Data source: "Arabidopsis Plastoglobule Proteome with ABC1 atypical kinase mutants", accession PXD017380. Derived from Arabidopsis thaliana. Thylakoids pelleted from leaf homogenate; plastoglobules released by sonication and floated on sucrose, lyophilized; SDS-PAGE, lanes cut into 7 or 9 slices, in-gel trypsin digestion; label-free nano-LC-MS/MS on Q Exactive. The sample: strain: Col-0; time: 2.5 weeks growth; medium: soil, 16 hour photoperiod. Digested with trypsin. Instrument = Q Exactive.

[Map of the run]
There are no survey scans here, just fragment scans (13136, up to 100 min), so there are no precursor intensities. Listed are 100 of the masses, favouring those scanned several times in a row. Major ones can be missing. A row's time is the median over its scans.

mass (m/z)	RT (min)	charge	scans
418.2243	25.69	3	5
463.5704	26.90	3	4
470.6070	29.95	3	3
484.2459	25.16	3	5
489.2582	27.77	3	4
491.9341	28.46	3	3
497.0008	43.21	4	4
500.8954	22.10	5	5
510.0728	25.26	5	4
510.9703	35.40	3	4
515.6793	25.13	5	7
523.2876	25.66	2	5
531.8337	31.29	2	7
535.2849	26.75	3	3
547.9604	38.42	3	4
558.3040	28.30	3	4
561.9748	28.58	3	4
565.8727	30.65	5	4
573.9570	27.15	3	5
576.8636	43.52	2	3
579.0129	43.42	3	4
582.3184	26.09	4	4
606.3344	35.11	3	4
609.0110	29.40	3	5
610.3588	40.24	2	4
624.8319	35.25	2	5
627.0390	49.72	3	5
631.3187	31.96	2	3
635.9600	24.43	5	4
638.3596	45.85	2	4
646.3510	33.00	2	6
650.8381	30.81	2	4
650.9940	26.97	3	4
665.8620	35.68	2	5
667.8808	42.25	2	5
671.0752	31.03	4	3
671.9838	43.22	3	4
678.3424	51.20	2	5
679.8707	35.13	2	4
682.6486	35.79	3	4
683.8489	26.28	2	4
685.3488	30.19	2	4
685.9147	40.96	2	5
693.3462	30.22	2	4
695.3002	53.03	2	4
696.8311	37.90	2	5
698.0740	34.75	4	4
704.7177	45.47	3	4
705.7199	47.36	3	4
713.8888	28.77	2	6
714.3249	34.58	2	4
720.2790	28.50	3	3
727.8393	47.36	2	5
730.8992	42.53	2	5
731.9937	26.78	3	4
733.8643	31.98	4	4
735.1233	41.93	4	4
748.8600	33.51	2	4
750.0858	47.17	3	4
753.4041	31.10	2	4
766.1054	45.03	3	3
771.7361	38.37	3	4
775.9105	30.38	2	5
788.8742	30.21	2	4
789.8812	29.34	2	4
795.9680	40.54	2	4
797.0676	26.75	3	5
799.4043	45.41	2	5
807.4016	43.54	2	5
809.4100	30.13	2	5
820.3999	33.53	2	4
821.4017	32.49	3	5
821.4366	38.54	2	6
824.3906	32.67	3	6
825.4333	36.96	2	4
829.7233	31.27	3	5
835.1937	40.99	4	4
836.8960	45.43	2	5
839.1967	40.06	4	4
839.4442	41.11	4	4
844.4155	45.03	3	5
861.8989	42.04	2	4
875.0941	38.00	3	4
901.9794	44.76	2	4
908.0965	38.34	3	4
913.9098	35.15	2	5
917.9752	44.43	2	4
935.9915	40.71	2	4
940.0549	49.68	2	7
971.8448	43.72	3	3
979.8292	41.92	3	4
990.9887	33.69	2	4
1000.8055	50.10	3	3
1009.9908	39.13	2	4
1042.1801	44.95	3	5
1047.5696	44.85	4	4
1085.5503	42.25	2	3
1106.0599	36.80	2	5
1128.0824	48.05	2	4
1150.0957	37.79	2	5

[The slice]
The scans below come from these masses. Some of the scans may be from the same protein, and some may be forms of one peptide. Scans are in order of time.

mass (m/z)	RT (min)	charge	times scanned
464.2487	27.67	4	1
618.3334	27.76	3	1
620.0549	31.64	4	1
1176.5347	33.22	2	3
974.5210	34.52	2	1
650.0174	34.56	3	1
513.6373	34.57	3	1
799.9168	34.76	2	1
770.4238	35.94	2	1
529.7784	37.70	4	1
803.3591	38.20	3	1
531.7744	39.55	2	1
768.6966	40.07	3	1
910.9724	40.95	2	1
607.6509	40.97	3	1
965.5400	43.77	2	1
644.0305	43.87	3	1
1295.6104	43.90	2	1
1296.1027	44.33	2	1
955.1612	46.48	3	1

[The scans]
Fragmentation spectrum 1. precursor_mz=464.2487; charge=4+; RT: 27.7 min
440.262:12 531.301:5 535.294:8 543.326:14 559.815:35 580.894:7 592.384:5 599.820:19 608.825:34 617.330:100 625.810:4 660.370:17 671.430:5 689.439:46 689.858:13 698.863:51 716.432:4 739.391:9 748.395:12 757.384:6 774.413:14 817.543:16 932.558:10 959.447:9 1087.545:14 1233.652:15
Ions assigned: [(592.384, "y5"), (689.439, "y6"), (817.543, "y7"), (932.558, "y8"), (531.301, "y9²⁺"), (559.815, "y10²⁺"), (1233.652, "y11"), (617.330, "y11²⁺"), (698.863, "y12²⁺"), (748.395, "y13²⁺"), (689.858, "y12-H2O²⁺"), (739.391, "y13-H2O²⁺")]
Candidate: AVSTVYN(deam)GEDKPGFLKK [99%]

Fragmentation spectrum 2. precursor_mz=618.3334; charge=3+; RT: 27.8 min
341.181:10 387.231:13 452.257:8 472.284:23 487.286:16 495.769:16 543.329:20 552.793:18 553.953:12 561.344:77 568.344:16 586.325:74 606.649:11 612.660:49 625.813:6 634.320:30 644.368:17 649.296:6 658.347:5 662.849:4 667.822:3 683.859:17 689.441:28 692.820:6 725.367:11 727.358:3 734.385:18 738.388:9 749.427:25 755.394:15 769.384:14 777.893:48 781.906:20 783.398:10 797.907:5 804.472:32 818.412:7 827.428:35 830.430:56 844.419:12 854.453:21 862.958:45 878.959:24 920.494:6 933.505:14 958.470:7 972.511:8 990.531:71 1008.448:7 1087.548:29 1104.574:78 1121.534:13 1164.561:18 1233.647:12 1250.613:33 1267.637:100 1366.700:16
Ions assigned: [(561.344, "y5"), (689.441, "y6"), (804.472, "y7"), (933.505, "y8"), (990.531, "y9"), (495.769, "y9²⁺"), (1104.574, "y10"), (552.793, "y10²⁺"), (1267.637, "y11"), (634.320, "y11²⁺"), (1366.700, "y12"), (683.859, "y12²⁺"), (734.385, "y13²⁺"), (777.893, "y14²⁺"), (827.428, "y15²⁺"), (862.958, "y16²⁺"), (487.286, "b5"), (749.427, "b7"), (920.494, "b9"), (1164.561, "b11"), (972.511, "y9-H2O"), (1087.548, "y10-NH3"), (1250.613, "y11-NH3"), (625.813, "y11-NH3²⁺"), (725.367, "y13-H2O²⁺"), (769.384, "y14-NH3²⁺"), (818.412, "y15-H2O²⁺"), (854.453, "y16-NH3²⁺"), (568.344, "b6-H2O"), (612.660, "p-NH3³⁺"), (341.181, "int DKP")]
Candidate: KAVSTVYNGEDKPGFLK [99%]

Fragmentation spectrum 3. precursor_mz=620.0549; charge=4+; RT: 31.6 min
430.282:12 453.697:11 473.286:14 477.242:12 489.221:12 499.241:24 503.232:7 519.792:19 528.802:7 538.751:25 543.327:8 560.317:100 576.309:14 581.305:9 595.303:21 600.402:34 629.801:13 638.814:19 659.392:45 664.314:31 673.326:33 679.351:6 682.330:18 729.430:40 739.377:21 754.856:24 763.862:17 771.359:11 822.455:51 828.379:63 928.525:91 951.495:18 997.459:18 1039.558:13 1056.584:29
Ions assigned: [(473.286, "y4"), (560.317, "y5"), (659.392, "y6"), (822.455, "y7"), (951.495, "y8"), (453.697, "b9²⁺"), (489.221, "b10²⁺"), (538.751, "b11²⁺"), (595.303, "b12²⁺"), (638.814, "b13²⁺"), (682.330, "b14²⁺"), (763.862, "b15²⁺"), (828.379, "b16²⁺"), (629.801, "b13-H2O²⁺"), (673.326, "b14-H2O²⁺"), (754.856, "b15-H2O²⁺")]
Candidate: APM(ox)GTGTHHAVLSSYEYVSQGLR [75%] / APMGTGTH(ox)HAVLSSYEYVSQGLR [10%] / APMGTGTHH(ox)AVLSSYEYVSQGLR [10%] / AP(ox)MGTGTHHAVLSSYEYVSQGLR [5%]

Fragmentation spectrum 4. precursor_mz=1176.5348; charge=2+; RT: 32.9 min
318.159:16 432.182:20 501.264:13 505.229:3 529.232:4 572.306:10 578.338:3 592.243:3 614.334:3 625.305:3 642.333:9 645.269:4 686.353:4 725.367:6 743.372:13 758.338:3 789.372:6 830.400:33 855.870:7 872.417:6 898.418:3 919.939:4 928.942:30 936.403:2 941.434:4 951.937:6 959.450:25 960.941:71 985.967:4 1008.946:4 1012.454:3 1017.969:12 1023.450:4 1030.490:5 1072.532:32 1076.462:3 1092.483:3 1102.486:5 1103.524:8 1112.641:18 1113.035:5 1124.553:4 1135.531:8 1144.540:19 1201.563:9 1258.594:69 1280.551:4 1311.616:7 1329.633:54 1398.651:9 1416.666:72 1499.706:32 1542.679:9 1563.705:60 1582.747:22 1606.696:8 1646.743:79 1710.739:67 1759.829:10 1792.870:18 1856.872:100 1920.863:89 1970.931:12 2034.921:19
Ions assigned: [(501.264, "y5"), (572.306, "y6"), (686.353, "y7"), (743.372, "y8"), (830.400, "y9"), (959.450, "y10"), (1072.532, "y11"), (1201.563, "y12"), (1258.594, "y13"), (1329.633, "y14"), (1416.666, "y15"), (1710.739, "y17"), (855.870, "y17²⁺"), (1920.863, "y19"), (960.941, "y19²⁺"), (2034.921, "y20"), (1017.969, "y20²⁺"), (642.333, "b6"), (936.403, "b8"), (1023.450, "b9"), (1280.551, "b12"), (725.367, "y8-H2O"), (941.434, "y10-H2O"), (1311.616, "y14-H2O"), (1398.651, "y15-H2O"), (951.937, "y19-H2O²⁺"), (1008.946, "y20-H2O²⁺"), (625.305, "b6-NH3"), (1076.462, "b10-H2O"), (614.334, "a6"), (1144.540, "p-CH4SO²⁺")]
Candidate: M(ox)GINPIMM(diox)SAGELESGNAGEPAK [50%] / M(ox)GINPIM(diox)MSAGELESGNAGEPAK [40%]

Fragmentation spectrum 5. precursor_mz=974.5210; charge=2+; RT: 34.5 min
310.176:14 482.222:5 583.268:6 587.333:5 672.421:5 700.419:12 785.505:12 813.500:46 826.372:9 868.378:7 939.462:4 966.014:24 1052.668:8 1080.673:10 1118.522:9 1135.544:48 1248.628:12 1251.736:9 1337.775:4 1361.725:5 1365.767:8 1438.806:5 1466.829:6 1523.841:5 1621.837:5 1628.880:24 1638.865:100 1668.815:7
Ions assigned: [(310.176, "y2"), (482.222, "y4"), (583.268, "y5"), (868.378, "y8"), (1135.544, "y11"), (1248.628, "y12"), (1361.725, "y13"), (1628.880, "y16"), (587.333, "b5"), (700.419, "b6"), (813.500, "b7"), (1080.673, "b10"), (1251.736, "b12"), (1365.767, "b13"), (1466.829, "b14"), (1523.841, "b15"), (1638.865, "b16"), (1118.522, "y11-NH3"), (1621.837, "b16-NH3"), (672.421, "a6"), (785.505, "a7"), (1052.668, "a10"), (1337.775, "a13"), (966.014, "p-NH3²⁺")]
Candidate: YRPAVILPGLGNNTGDYK [99%]

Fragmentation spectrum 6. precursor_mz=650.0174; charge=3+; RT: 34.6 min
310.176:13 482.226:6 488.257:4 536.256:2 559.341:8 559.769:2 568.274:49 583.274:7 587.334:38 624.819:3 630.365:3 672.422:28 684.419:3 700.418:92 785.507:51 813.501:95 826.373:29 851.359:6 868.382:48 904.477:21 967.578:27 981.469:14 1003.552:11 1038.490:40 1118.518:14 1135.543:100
The same neutral mass as scan 5, in a different charge state and at about the same time. Shared peaks include that scan's b5, b6, b7, y2, y4, y5, y8 and y11.
Ions assigned: [(310.176, "y2"), (482.226, "y4"), (583.274, "y5"), (868.382, "y8"), (981.469, "y9"), (1038.490, "y10"), (1135.543, "y11"), (568.274, "y11²⁺"), (624.819, "y12²⁺"), (587.334, "b5"), (700.418, "b6"), (813.501, "b7"), (967.578, "b9"), (851.359, "y8-NH3"), (1118.518, "y11-NH3"), (559.341, "a5"), (672.422, "a6"), (785.507, "a7")]
Candidate: YRPAVILPGLGNNTGDYK [99%]

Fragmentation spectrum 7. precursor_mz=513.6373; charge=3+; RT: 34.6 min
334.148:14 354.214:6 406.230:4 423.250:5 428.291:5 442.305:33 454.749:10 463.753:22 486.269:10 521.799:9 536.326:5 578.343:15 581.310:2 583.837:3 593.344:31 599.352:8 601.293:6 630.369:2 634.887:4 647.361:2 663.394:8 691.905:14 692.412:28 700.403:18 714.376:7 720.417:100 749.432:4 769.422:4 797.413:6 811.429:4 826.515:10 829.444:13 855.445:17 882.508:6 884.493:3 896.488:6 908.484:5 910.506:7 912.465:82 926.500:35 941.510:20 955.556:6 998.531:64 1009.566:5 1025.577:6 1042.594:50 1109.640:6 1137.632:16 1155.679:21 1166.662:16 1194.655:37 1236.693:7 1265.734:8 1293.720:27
Ions assigned: [(442.305, "y4"), (826.515, "y7"), (955.556, "y8"), (1042.594, "y9"), (521.799, "y9²⁺"), (1155.679, "y10"), (578.343, "y10²⁺"), (634.887, "y11²⁺"), (663.394, "y12²⁺"), (691.905, "y13²⁺"), (720.417, "y14²⁺"), (1194.655, "b12"), (1293.720, "b13"), (647.361, "b13²⁺"), (1025.577, "y9-NH3"), (1166.662, "a12"), (486.269, "int SELR")]
Candidate: VGGGLISELRDPVVK [99%]

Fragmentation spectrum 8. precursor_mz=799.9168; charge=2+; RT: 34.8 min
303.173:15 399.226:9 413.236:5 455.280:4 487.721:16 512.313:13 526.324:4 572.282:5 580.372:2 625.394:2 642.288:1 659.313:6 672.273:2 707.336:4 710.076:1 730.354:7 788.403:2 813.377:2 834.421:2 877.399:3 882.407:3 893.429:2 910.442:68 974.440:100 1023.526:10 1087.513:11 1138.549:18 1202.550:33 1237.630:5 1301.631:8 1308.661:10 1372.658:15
Ions assigned: [(303.173, "y2"), (572.282, "y5"), (659.313, "y6"), (730.354, "y7"), (877.399, "y8"), (974.440, "y9"), (487.721, "y9²⁺"), (1087.513, "y10"), (1202.550, "y11"), (1301.631, "y12"), (1372.658, "y13"), (512.313, "b5"), (625.394, "b6"), (642.288, "y6-NH3"), (910.442, "y9-CH4SO"), (1023.526, "y10-CH4SO"), (1138.549, "y11-CH4SO"), (1237.630, "y12-CH4SO"), (1308.661, "y13-CH4SO"), (399.226, "int LAVD")]
Candidate: LLAVDIPM(ox)ASGPDQR [99%]

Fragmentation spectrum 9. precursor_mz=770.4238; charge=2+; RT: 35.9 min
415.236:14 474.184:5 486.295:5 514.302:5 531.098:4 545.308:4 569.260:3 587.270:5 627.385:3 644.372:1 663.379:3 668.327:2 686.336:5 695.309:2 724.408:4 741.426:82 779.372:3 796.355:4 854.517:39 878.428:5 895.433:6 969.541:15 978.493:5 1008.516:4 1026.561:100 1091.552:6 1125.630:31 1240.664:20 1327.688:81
Ions assigned: [(545.308, "y4"), (644.372, "y5"), (741.426, "y6"), (854.517, "y7"), (969.541, "y8"), (1026.561, "y9"), (1125.630, "y10"), (1240.664, "y11"), (1327.688, "y12"), (686.336, "b7"), (724.408, "y6-NH3"), (668.327, "b7-H2O")]
Candidate: VLSDVGDIPVQEIR [99%]

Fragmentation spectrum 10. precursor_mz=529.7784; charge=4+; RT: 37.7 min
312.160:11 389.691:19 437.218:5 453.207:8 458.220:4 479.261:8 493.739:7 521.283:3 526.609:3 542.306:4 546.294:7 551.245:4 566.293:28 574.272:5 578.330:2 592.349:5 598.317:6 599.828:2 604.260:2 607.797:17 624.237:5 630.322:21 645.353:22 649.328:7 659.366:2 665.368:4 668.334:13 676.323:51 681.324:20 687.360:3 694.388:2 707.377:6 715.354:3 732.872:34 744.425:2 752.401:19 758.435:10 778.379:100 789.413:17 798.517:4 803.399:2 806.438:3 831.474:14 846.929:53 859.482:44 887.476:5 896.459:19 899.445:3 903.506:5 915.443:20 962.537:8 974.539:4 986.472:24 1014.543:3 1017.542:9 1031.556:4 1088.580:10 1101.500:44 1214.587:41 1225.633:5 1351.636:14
Ions assigned: [(453.207, "y3"), (566.293, "y4"), (681.324, "y5"), (778.379, "y6"), (389.691, "y6²⁺"), (915.443, "y7"), (458.220, "y7²⁺"), (986.472, "y8"), (493.739, "y8²⁺"), (1101.500, "y9"), (551.245, "y9²⁺"), (1214.587, "y10"), (607.797, "y10²⁺"), (1351.636, "y11"), (676.323, "y11²⁺"), (732.872, "y12²⁺"), (789.413, "y13²⁺"), (526.609, "y13³⁺"), (846.929, "y14²⁺"), (896.459, "y15²⁺"), (630.322, "y16³⁺"), (649.328, "y17³⁺"), (668.334, "y18³⁺"), (479.261, "b14³⁺"), (437.218, "int HLDA"), (604.260, "int PDIYD")]
Candidate: LGGPVDILHLDAHPDIYDR [99%]

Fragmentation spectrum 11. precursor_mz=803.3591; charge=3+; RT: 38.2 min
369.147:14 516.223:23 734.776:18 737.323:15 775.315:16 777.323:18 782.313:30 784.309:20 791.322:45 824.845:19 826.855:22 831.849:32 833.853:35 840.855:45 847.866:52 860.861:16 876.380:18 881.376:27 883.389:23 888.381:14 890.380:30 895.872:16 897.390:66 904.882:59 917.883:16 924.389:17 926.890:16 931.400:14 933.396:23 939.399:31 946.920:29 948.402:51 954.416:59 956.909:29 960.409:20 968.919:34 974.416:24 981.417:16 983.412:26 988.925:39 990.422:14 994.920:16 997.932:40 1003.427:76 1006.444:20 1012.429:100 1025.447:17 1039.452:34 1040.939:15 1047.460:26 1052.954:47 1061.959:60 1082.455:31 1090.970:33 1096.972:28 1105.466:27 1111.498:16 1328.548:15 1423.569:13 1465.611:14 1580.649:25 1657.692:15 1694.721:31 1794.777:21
Ions assigned: no ion series assigned
Candidate: no peptide assigned

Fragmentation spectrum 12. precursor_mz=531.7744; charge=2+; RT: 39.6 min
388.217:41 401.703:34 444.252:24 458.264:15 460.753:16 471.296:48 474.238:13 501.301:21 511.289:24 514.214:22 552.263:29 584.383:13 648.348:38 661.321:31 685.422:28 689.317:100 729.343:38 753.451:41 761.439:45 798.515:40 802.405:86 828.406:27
Ions assigned: [(511.289, "y4"), (648.348, "y5"), (761.439, "y6"), (552.263, "b4"), (689.317, "b5"), (802.405, "b6"), (401.703, "b6²⁺"), (661.321, "a5")]
Candidate: DWIHHLLE [99%]

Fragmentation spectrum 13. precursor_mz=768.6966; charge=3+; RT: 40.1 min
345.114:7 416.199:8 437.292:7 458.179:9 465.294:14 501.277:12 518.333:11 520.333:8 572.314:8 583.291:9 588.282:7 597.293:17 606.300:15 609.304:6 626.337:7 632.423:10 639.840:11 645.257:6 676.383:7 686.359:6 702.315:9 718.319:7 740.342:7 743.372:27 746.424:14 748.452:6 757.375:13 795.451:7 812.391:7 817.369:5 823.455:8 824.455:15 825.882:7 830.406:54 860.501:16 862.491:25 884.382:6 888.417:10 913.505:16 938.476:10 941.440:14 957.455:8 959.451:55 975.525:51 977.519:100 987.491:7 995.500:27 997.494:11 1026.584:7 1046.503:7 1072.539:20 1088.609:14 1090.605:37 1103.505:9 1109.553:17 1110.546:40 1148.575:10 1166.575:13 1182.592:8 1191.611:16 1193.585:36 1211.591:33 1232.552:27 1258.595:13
Ions assigned: [(501.277, "y5"), (572.314, "y6"), (686.359, "y7"), (743.372, "y8"), (830.406, "y9"), (959.451, "y10"), (1072.539, "y11"), (1258.595, "y13"), (416.199, "b4"), (626.337, "b6"), (757.375, "b7"), (888.417, "b8"), (1046.503, "b10"), (1103.505, "b11"), (1232.552, "b12"), (812.391, "y9-H2O"), (941.440, "y10-H2O"), (609.304, "b6-NH3"), (740.342, "b7-NH3"), (957.455, "b9-H2O")]
Candidate: MGINPIMMSAGELESGNAGEPAK [99%]

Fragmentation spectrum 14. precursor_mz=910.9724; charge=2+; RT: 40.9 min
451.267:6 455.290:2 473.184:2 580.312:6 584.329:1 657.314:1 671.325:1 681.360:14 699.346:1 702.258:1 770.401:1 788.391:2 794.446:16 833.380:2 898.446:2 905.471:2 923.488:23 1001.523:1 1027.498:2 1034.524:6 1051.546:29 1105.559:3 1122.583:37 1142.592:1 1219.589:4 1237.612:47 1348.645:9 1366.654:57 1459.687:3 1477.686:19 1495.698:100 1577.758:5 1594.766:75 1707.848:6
Ions assigned: [(451.267, "y3"), (580.312, "y4"), (681.360, "y5"), (794.446, "y6"), (923.488, "y7"), (1051.546, "y8"), (1122.583, "y9"), (1237.612, "y10"), (1366.654, "y11"), (1495.698, "y12"), (1594.766, "y13"), (1707.848, "y14"), (455.290, "b4"), (584.329, "b5"), (770.401, "b7"), (1027.498, "b9"), (905.471, "y7-H2O"), (1034.524, "y8-NH3"), (1105.559, "y9-NH3"), (1348.645, "y11-H2O"), (1477.686, "y12-H2O")]
Candidate: ILVEEDAQELTELYR [99%]

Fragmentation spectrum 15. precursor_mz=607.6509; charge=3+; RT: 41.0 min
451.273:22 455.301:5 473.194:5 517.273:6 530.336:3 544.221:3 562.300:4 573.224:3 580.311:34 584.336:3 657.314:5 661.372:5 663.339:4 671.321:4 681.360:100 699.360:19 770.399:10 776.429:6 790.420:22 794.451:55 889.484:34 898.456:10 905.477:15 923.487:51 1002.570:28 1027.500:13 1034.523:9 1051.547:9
The same neutral mass as scan 14, in a different charge state and at about the same time. Recurring here: that scan's b7, b9, y3, y4, y5, y6, y7 and y8.
Ions assigned: [(451.273, "y3"), (580.311, "y4"), (681.360, "y5"), (794.451, "y6"), (923.487, "y7"), (1051.547, "y8"), (584.336, "b5"), (699.360, "b6"), (770.399, "b7"), (898.456, "b8"), (1027.500, "b9"), (562.300, "y4-H2O"), (776.429, "y6-H2O"), (905.477, "y7-H2O"), (1034.523, "y8-NH3"), (517.273, "y8-H2O²⁺")]
Candidate: ILVEEDAQELTELYR [99%]

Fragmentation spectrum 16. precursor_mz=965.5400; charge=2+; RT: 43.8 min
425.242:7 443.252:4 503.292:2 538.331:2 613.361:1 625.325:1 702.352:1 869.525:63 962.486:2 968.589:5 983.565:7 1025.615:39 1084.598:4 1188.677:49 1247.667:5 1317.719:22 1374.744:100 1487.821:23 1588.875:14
Ions assigned: [(503.292, "y5"), (869.525, "y9"), (968.589, "y10"), (1025.615, "y11"), (1188.677, "y12"), (1317.719, "y13"), (1374.744, "y14"), (1487.821, "y15"), (1588.875, "y16"), (443.252, "b4"), (613.361, "b6"), (962.486, "b9"), (425.242, "b4-H2O"), (538.331, "b5-H2O")]
Candidate: LEVTLGEYGVPAVVAAVSR [99%]

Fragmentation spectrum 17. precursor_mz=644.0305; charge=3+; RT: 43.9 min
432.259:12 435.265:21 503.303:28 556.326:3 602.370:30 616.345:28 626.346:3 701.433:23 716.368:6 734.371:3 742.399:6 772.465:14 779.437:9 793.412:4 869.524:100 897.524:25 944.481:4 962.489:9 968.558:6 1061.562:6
Same neutral mass as scan 16, at another charge and at about the same time. Recurring here: that scan's b9, y5 and y9.
Ions assigned: [(432.259, "y4"), (503.303, "y5"), (602.370, "y6"), (701.433, "y7"), (772.465, "y8"), (869.524, "y9"), (435.265, "y9²⁺"), (556.326, "b5"), (742.399, "b7"), (962.489, "b9"), (1061.562, "b10"), (944.481, "b9-H2O")]
Candidate: LEVTLGEYGVPAVVAAVSR [99%]

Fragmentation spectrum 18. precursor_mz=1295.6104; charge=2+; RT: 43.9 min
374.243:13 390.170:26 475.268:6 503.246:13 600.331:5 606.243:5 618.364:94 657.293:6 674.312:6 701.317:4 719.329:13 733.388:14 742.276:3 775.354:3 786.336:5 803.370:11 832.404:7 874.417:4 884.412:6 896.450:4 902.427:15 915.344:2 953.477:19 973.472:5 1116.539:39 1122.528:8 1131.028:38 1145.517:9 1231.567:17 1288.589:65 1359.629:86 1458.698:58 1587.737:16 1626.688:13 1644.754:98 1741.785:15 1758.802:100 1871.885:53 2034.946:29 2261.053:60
Ions assigned: [(374.243, "y4"), (618.364, "y6"), (733.388, "y7"), (896.450, "y8"), (953.477, "y9"), (1116.539, "y10"), (1288.589, "y12"), (1458.698, "y14"), (1587.737, "y15"), (1644.754, "y16"), (1758.802, "y17"), (1871.885, "y18"), (2034.946, "y19"), (2261.053, "y21"), (1131.028, "y21²⁺"), (719.329, "b6"), (832.404, "b7"), (1359.629, "b13"), (1741.785, "y17-NH3"), (1122.528, "y21-NH3²⁺"), (701.317, "b6-H2O"), (390.170, "int PEY"), (674.312, "int PEYLNG")]
Candidate: SEIPEYLNGEVAGDYGYDPFGLGK [99%]

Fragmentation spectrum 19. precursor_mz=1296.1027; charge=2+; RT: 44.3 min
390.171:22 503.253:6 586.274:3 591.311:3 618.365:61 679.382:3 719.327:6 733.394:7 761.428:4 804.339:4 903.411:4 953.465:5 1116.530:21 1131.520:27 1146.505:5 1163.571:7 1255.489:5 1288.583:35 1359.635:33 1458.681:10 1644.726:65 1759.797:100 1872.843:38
Against scan 18, the neutral mass is about 0.98 Da heavier. The peaks in common include scan 18's b6, y6, y7, y9, y10, y12, y14 and y16. Shifted by that mass, divided by the ion's charge: scan 18's y17 to 1759.797, y18 to 1872.843, y21²⁺ to 1131.520.
Ions assigned: [(618.365, "y6"), (733.394, "y7"), (953.465, "y9"), (1116.530, "y10"), (1288.583, "y12"), (1359.635, "y13"), (1458.681, "y14"), (1644.726, "y16"), (1759.797, "y17"), (1872.843, "y18"), (1131.520, "y21²⁺"), (719.327, "b6"), (503.253, "int IPEY")]
Candidate: SEIPEYLN(deam)GEVAGDYGYDPFGLGK [85%]

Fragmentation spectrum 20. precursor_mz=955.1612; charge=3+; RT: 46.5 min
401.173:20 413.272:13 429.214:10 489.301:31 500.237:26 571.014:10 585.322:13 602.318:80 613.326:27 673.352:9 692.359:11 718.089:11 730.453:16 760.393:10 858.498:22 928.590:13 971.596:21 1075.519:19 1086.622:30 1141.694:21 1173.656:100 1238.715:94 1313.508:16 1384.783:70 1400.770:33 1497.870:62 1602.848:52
Ions assigned: [(489.301, "y5"), (730.453, "y7"), (858.498, "y8"), (971.596, "y9"), (1086.622, "y10"), (1173.656, "y11"), (1400.770, "y14"), (1602.848, "y16"), (401.173, "b4"), (500.237, "b5"), (613.326, "b6"), (760.393, "b7")]
Candidate: AAEEVIFGESEVTTGAVSDLQQITGLAK [90%]

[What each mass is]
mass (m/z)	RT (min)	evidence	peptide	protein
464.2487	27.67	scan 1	AVSTVYN(deam)GEDKPGFLKK	STR4
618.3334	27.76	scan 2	KAVSTVYNGEDKPGFLK	STR4
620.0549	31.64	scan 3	APM(ox)GTGTHHAVLSSYEYVSQGLR (site uncertain)	RCA
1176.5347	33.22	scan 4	M(ox)GINPIMM(diox)SAGELESGNAGEPAK (site uncertain)	RCA
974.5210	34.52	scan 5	YRPAVILPGLGNNTGDYK	GPI inositol-deacylase (A0A5S9Y515)
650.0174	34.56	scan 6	YRPAVILPGLGNNTGDYK	GPI inositol-deacylase (A0A5S9Y515)
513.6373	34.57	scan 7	VGGGLISELRDPVVK	Thioredoxin domain-containing protein (A0A178VM82)
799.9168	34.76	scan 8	LLAVDIPM(ox)ASGPDQR	Thioredoxin domain-containing protein (A0A178VM82)
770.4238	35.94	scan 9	VLSDVGDIPVQEIR	ARGAH2
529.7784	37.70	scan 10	LGGPVDILHLDAHPDIYDR	ARGAH2
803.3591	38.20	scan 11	unknown	-
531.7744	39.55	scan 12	DWIHHLLE	GPI inositol-deacylase (A0A5S9Y515)
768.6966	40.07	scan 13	MGINPIMMSAGELESGNAGEPAK	RCA
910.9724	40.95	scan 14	ILVEEDAQELTELYR	PAB
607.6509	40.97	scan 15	ILVEEDAQELTELYR	PAB
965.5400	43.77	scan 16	LEVTLGEYGVPAVVAAVSR	GPI inositol-deacylase (A0A5S9Y515)
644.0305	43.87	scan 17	LEVTLGEYGVPAVVAAVSR	GPI inositol-deacylase (A0A5S9Y515)
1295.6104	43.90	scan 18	SEIPEYLNGEVAGDYGYDPFGLGK	LHCB5
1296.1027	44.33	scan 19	SEIPEYLN(deam)GEVAGDYGYDPFGLGK	LHCB5
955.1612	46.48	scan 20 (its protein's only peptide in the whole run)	AAEEVIFGESEVTTGAVSDLQQITGLAK	FTSH8 (rests on one peptide)

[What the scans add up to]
- Scans 1 and 2: 2 peptides of Rhodanese-like domain-containing protein 4, chloroplastic (STR4, Q9M158). These scans cover residues 173-190 of its 466 residues.
- Scans 3, 4 and 13: 2 peptides of Ribulose bisphosphate carboxylase/oxygenase activase, chloroplastic (RCA, P10896). These scans cover residues 98-120 and 182-204 of its 474 residues.
- Scans 5, 6, 12, 16 and 17: 3 peptides of GPI inositol-deacylase (At5g17670, A0A5S9Y515). These scans cover residues 32-49, 51-69 and 302-309 of its 309 residues.
- Scans 7 and 8: 2 peptides of Thioredoxin domain-containing protein (AXX17_At3g51050, A0A178VM82). These scans cover residues 328-342 and 354-368 of its 594 residues.
- Scans 9 and 10: 2 peptides of Arginase 2, chloroplastic/mitochondrial (ARGAH2, Q9ZPF5). These scans cover residues 115-128 and 177-195 of its 344 residues.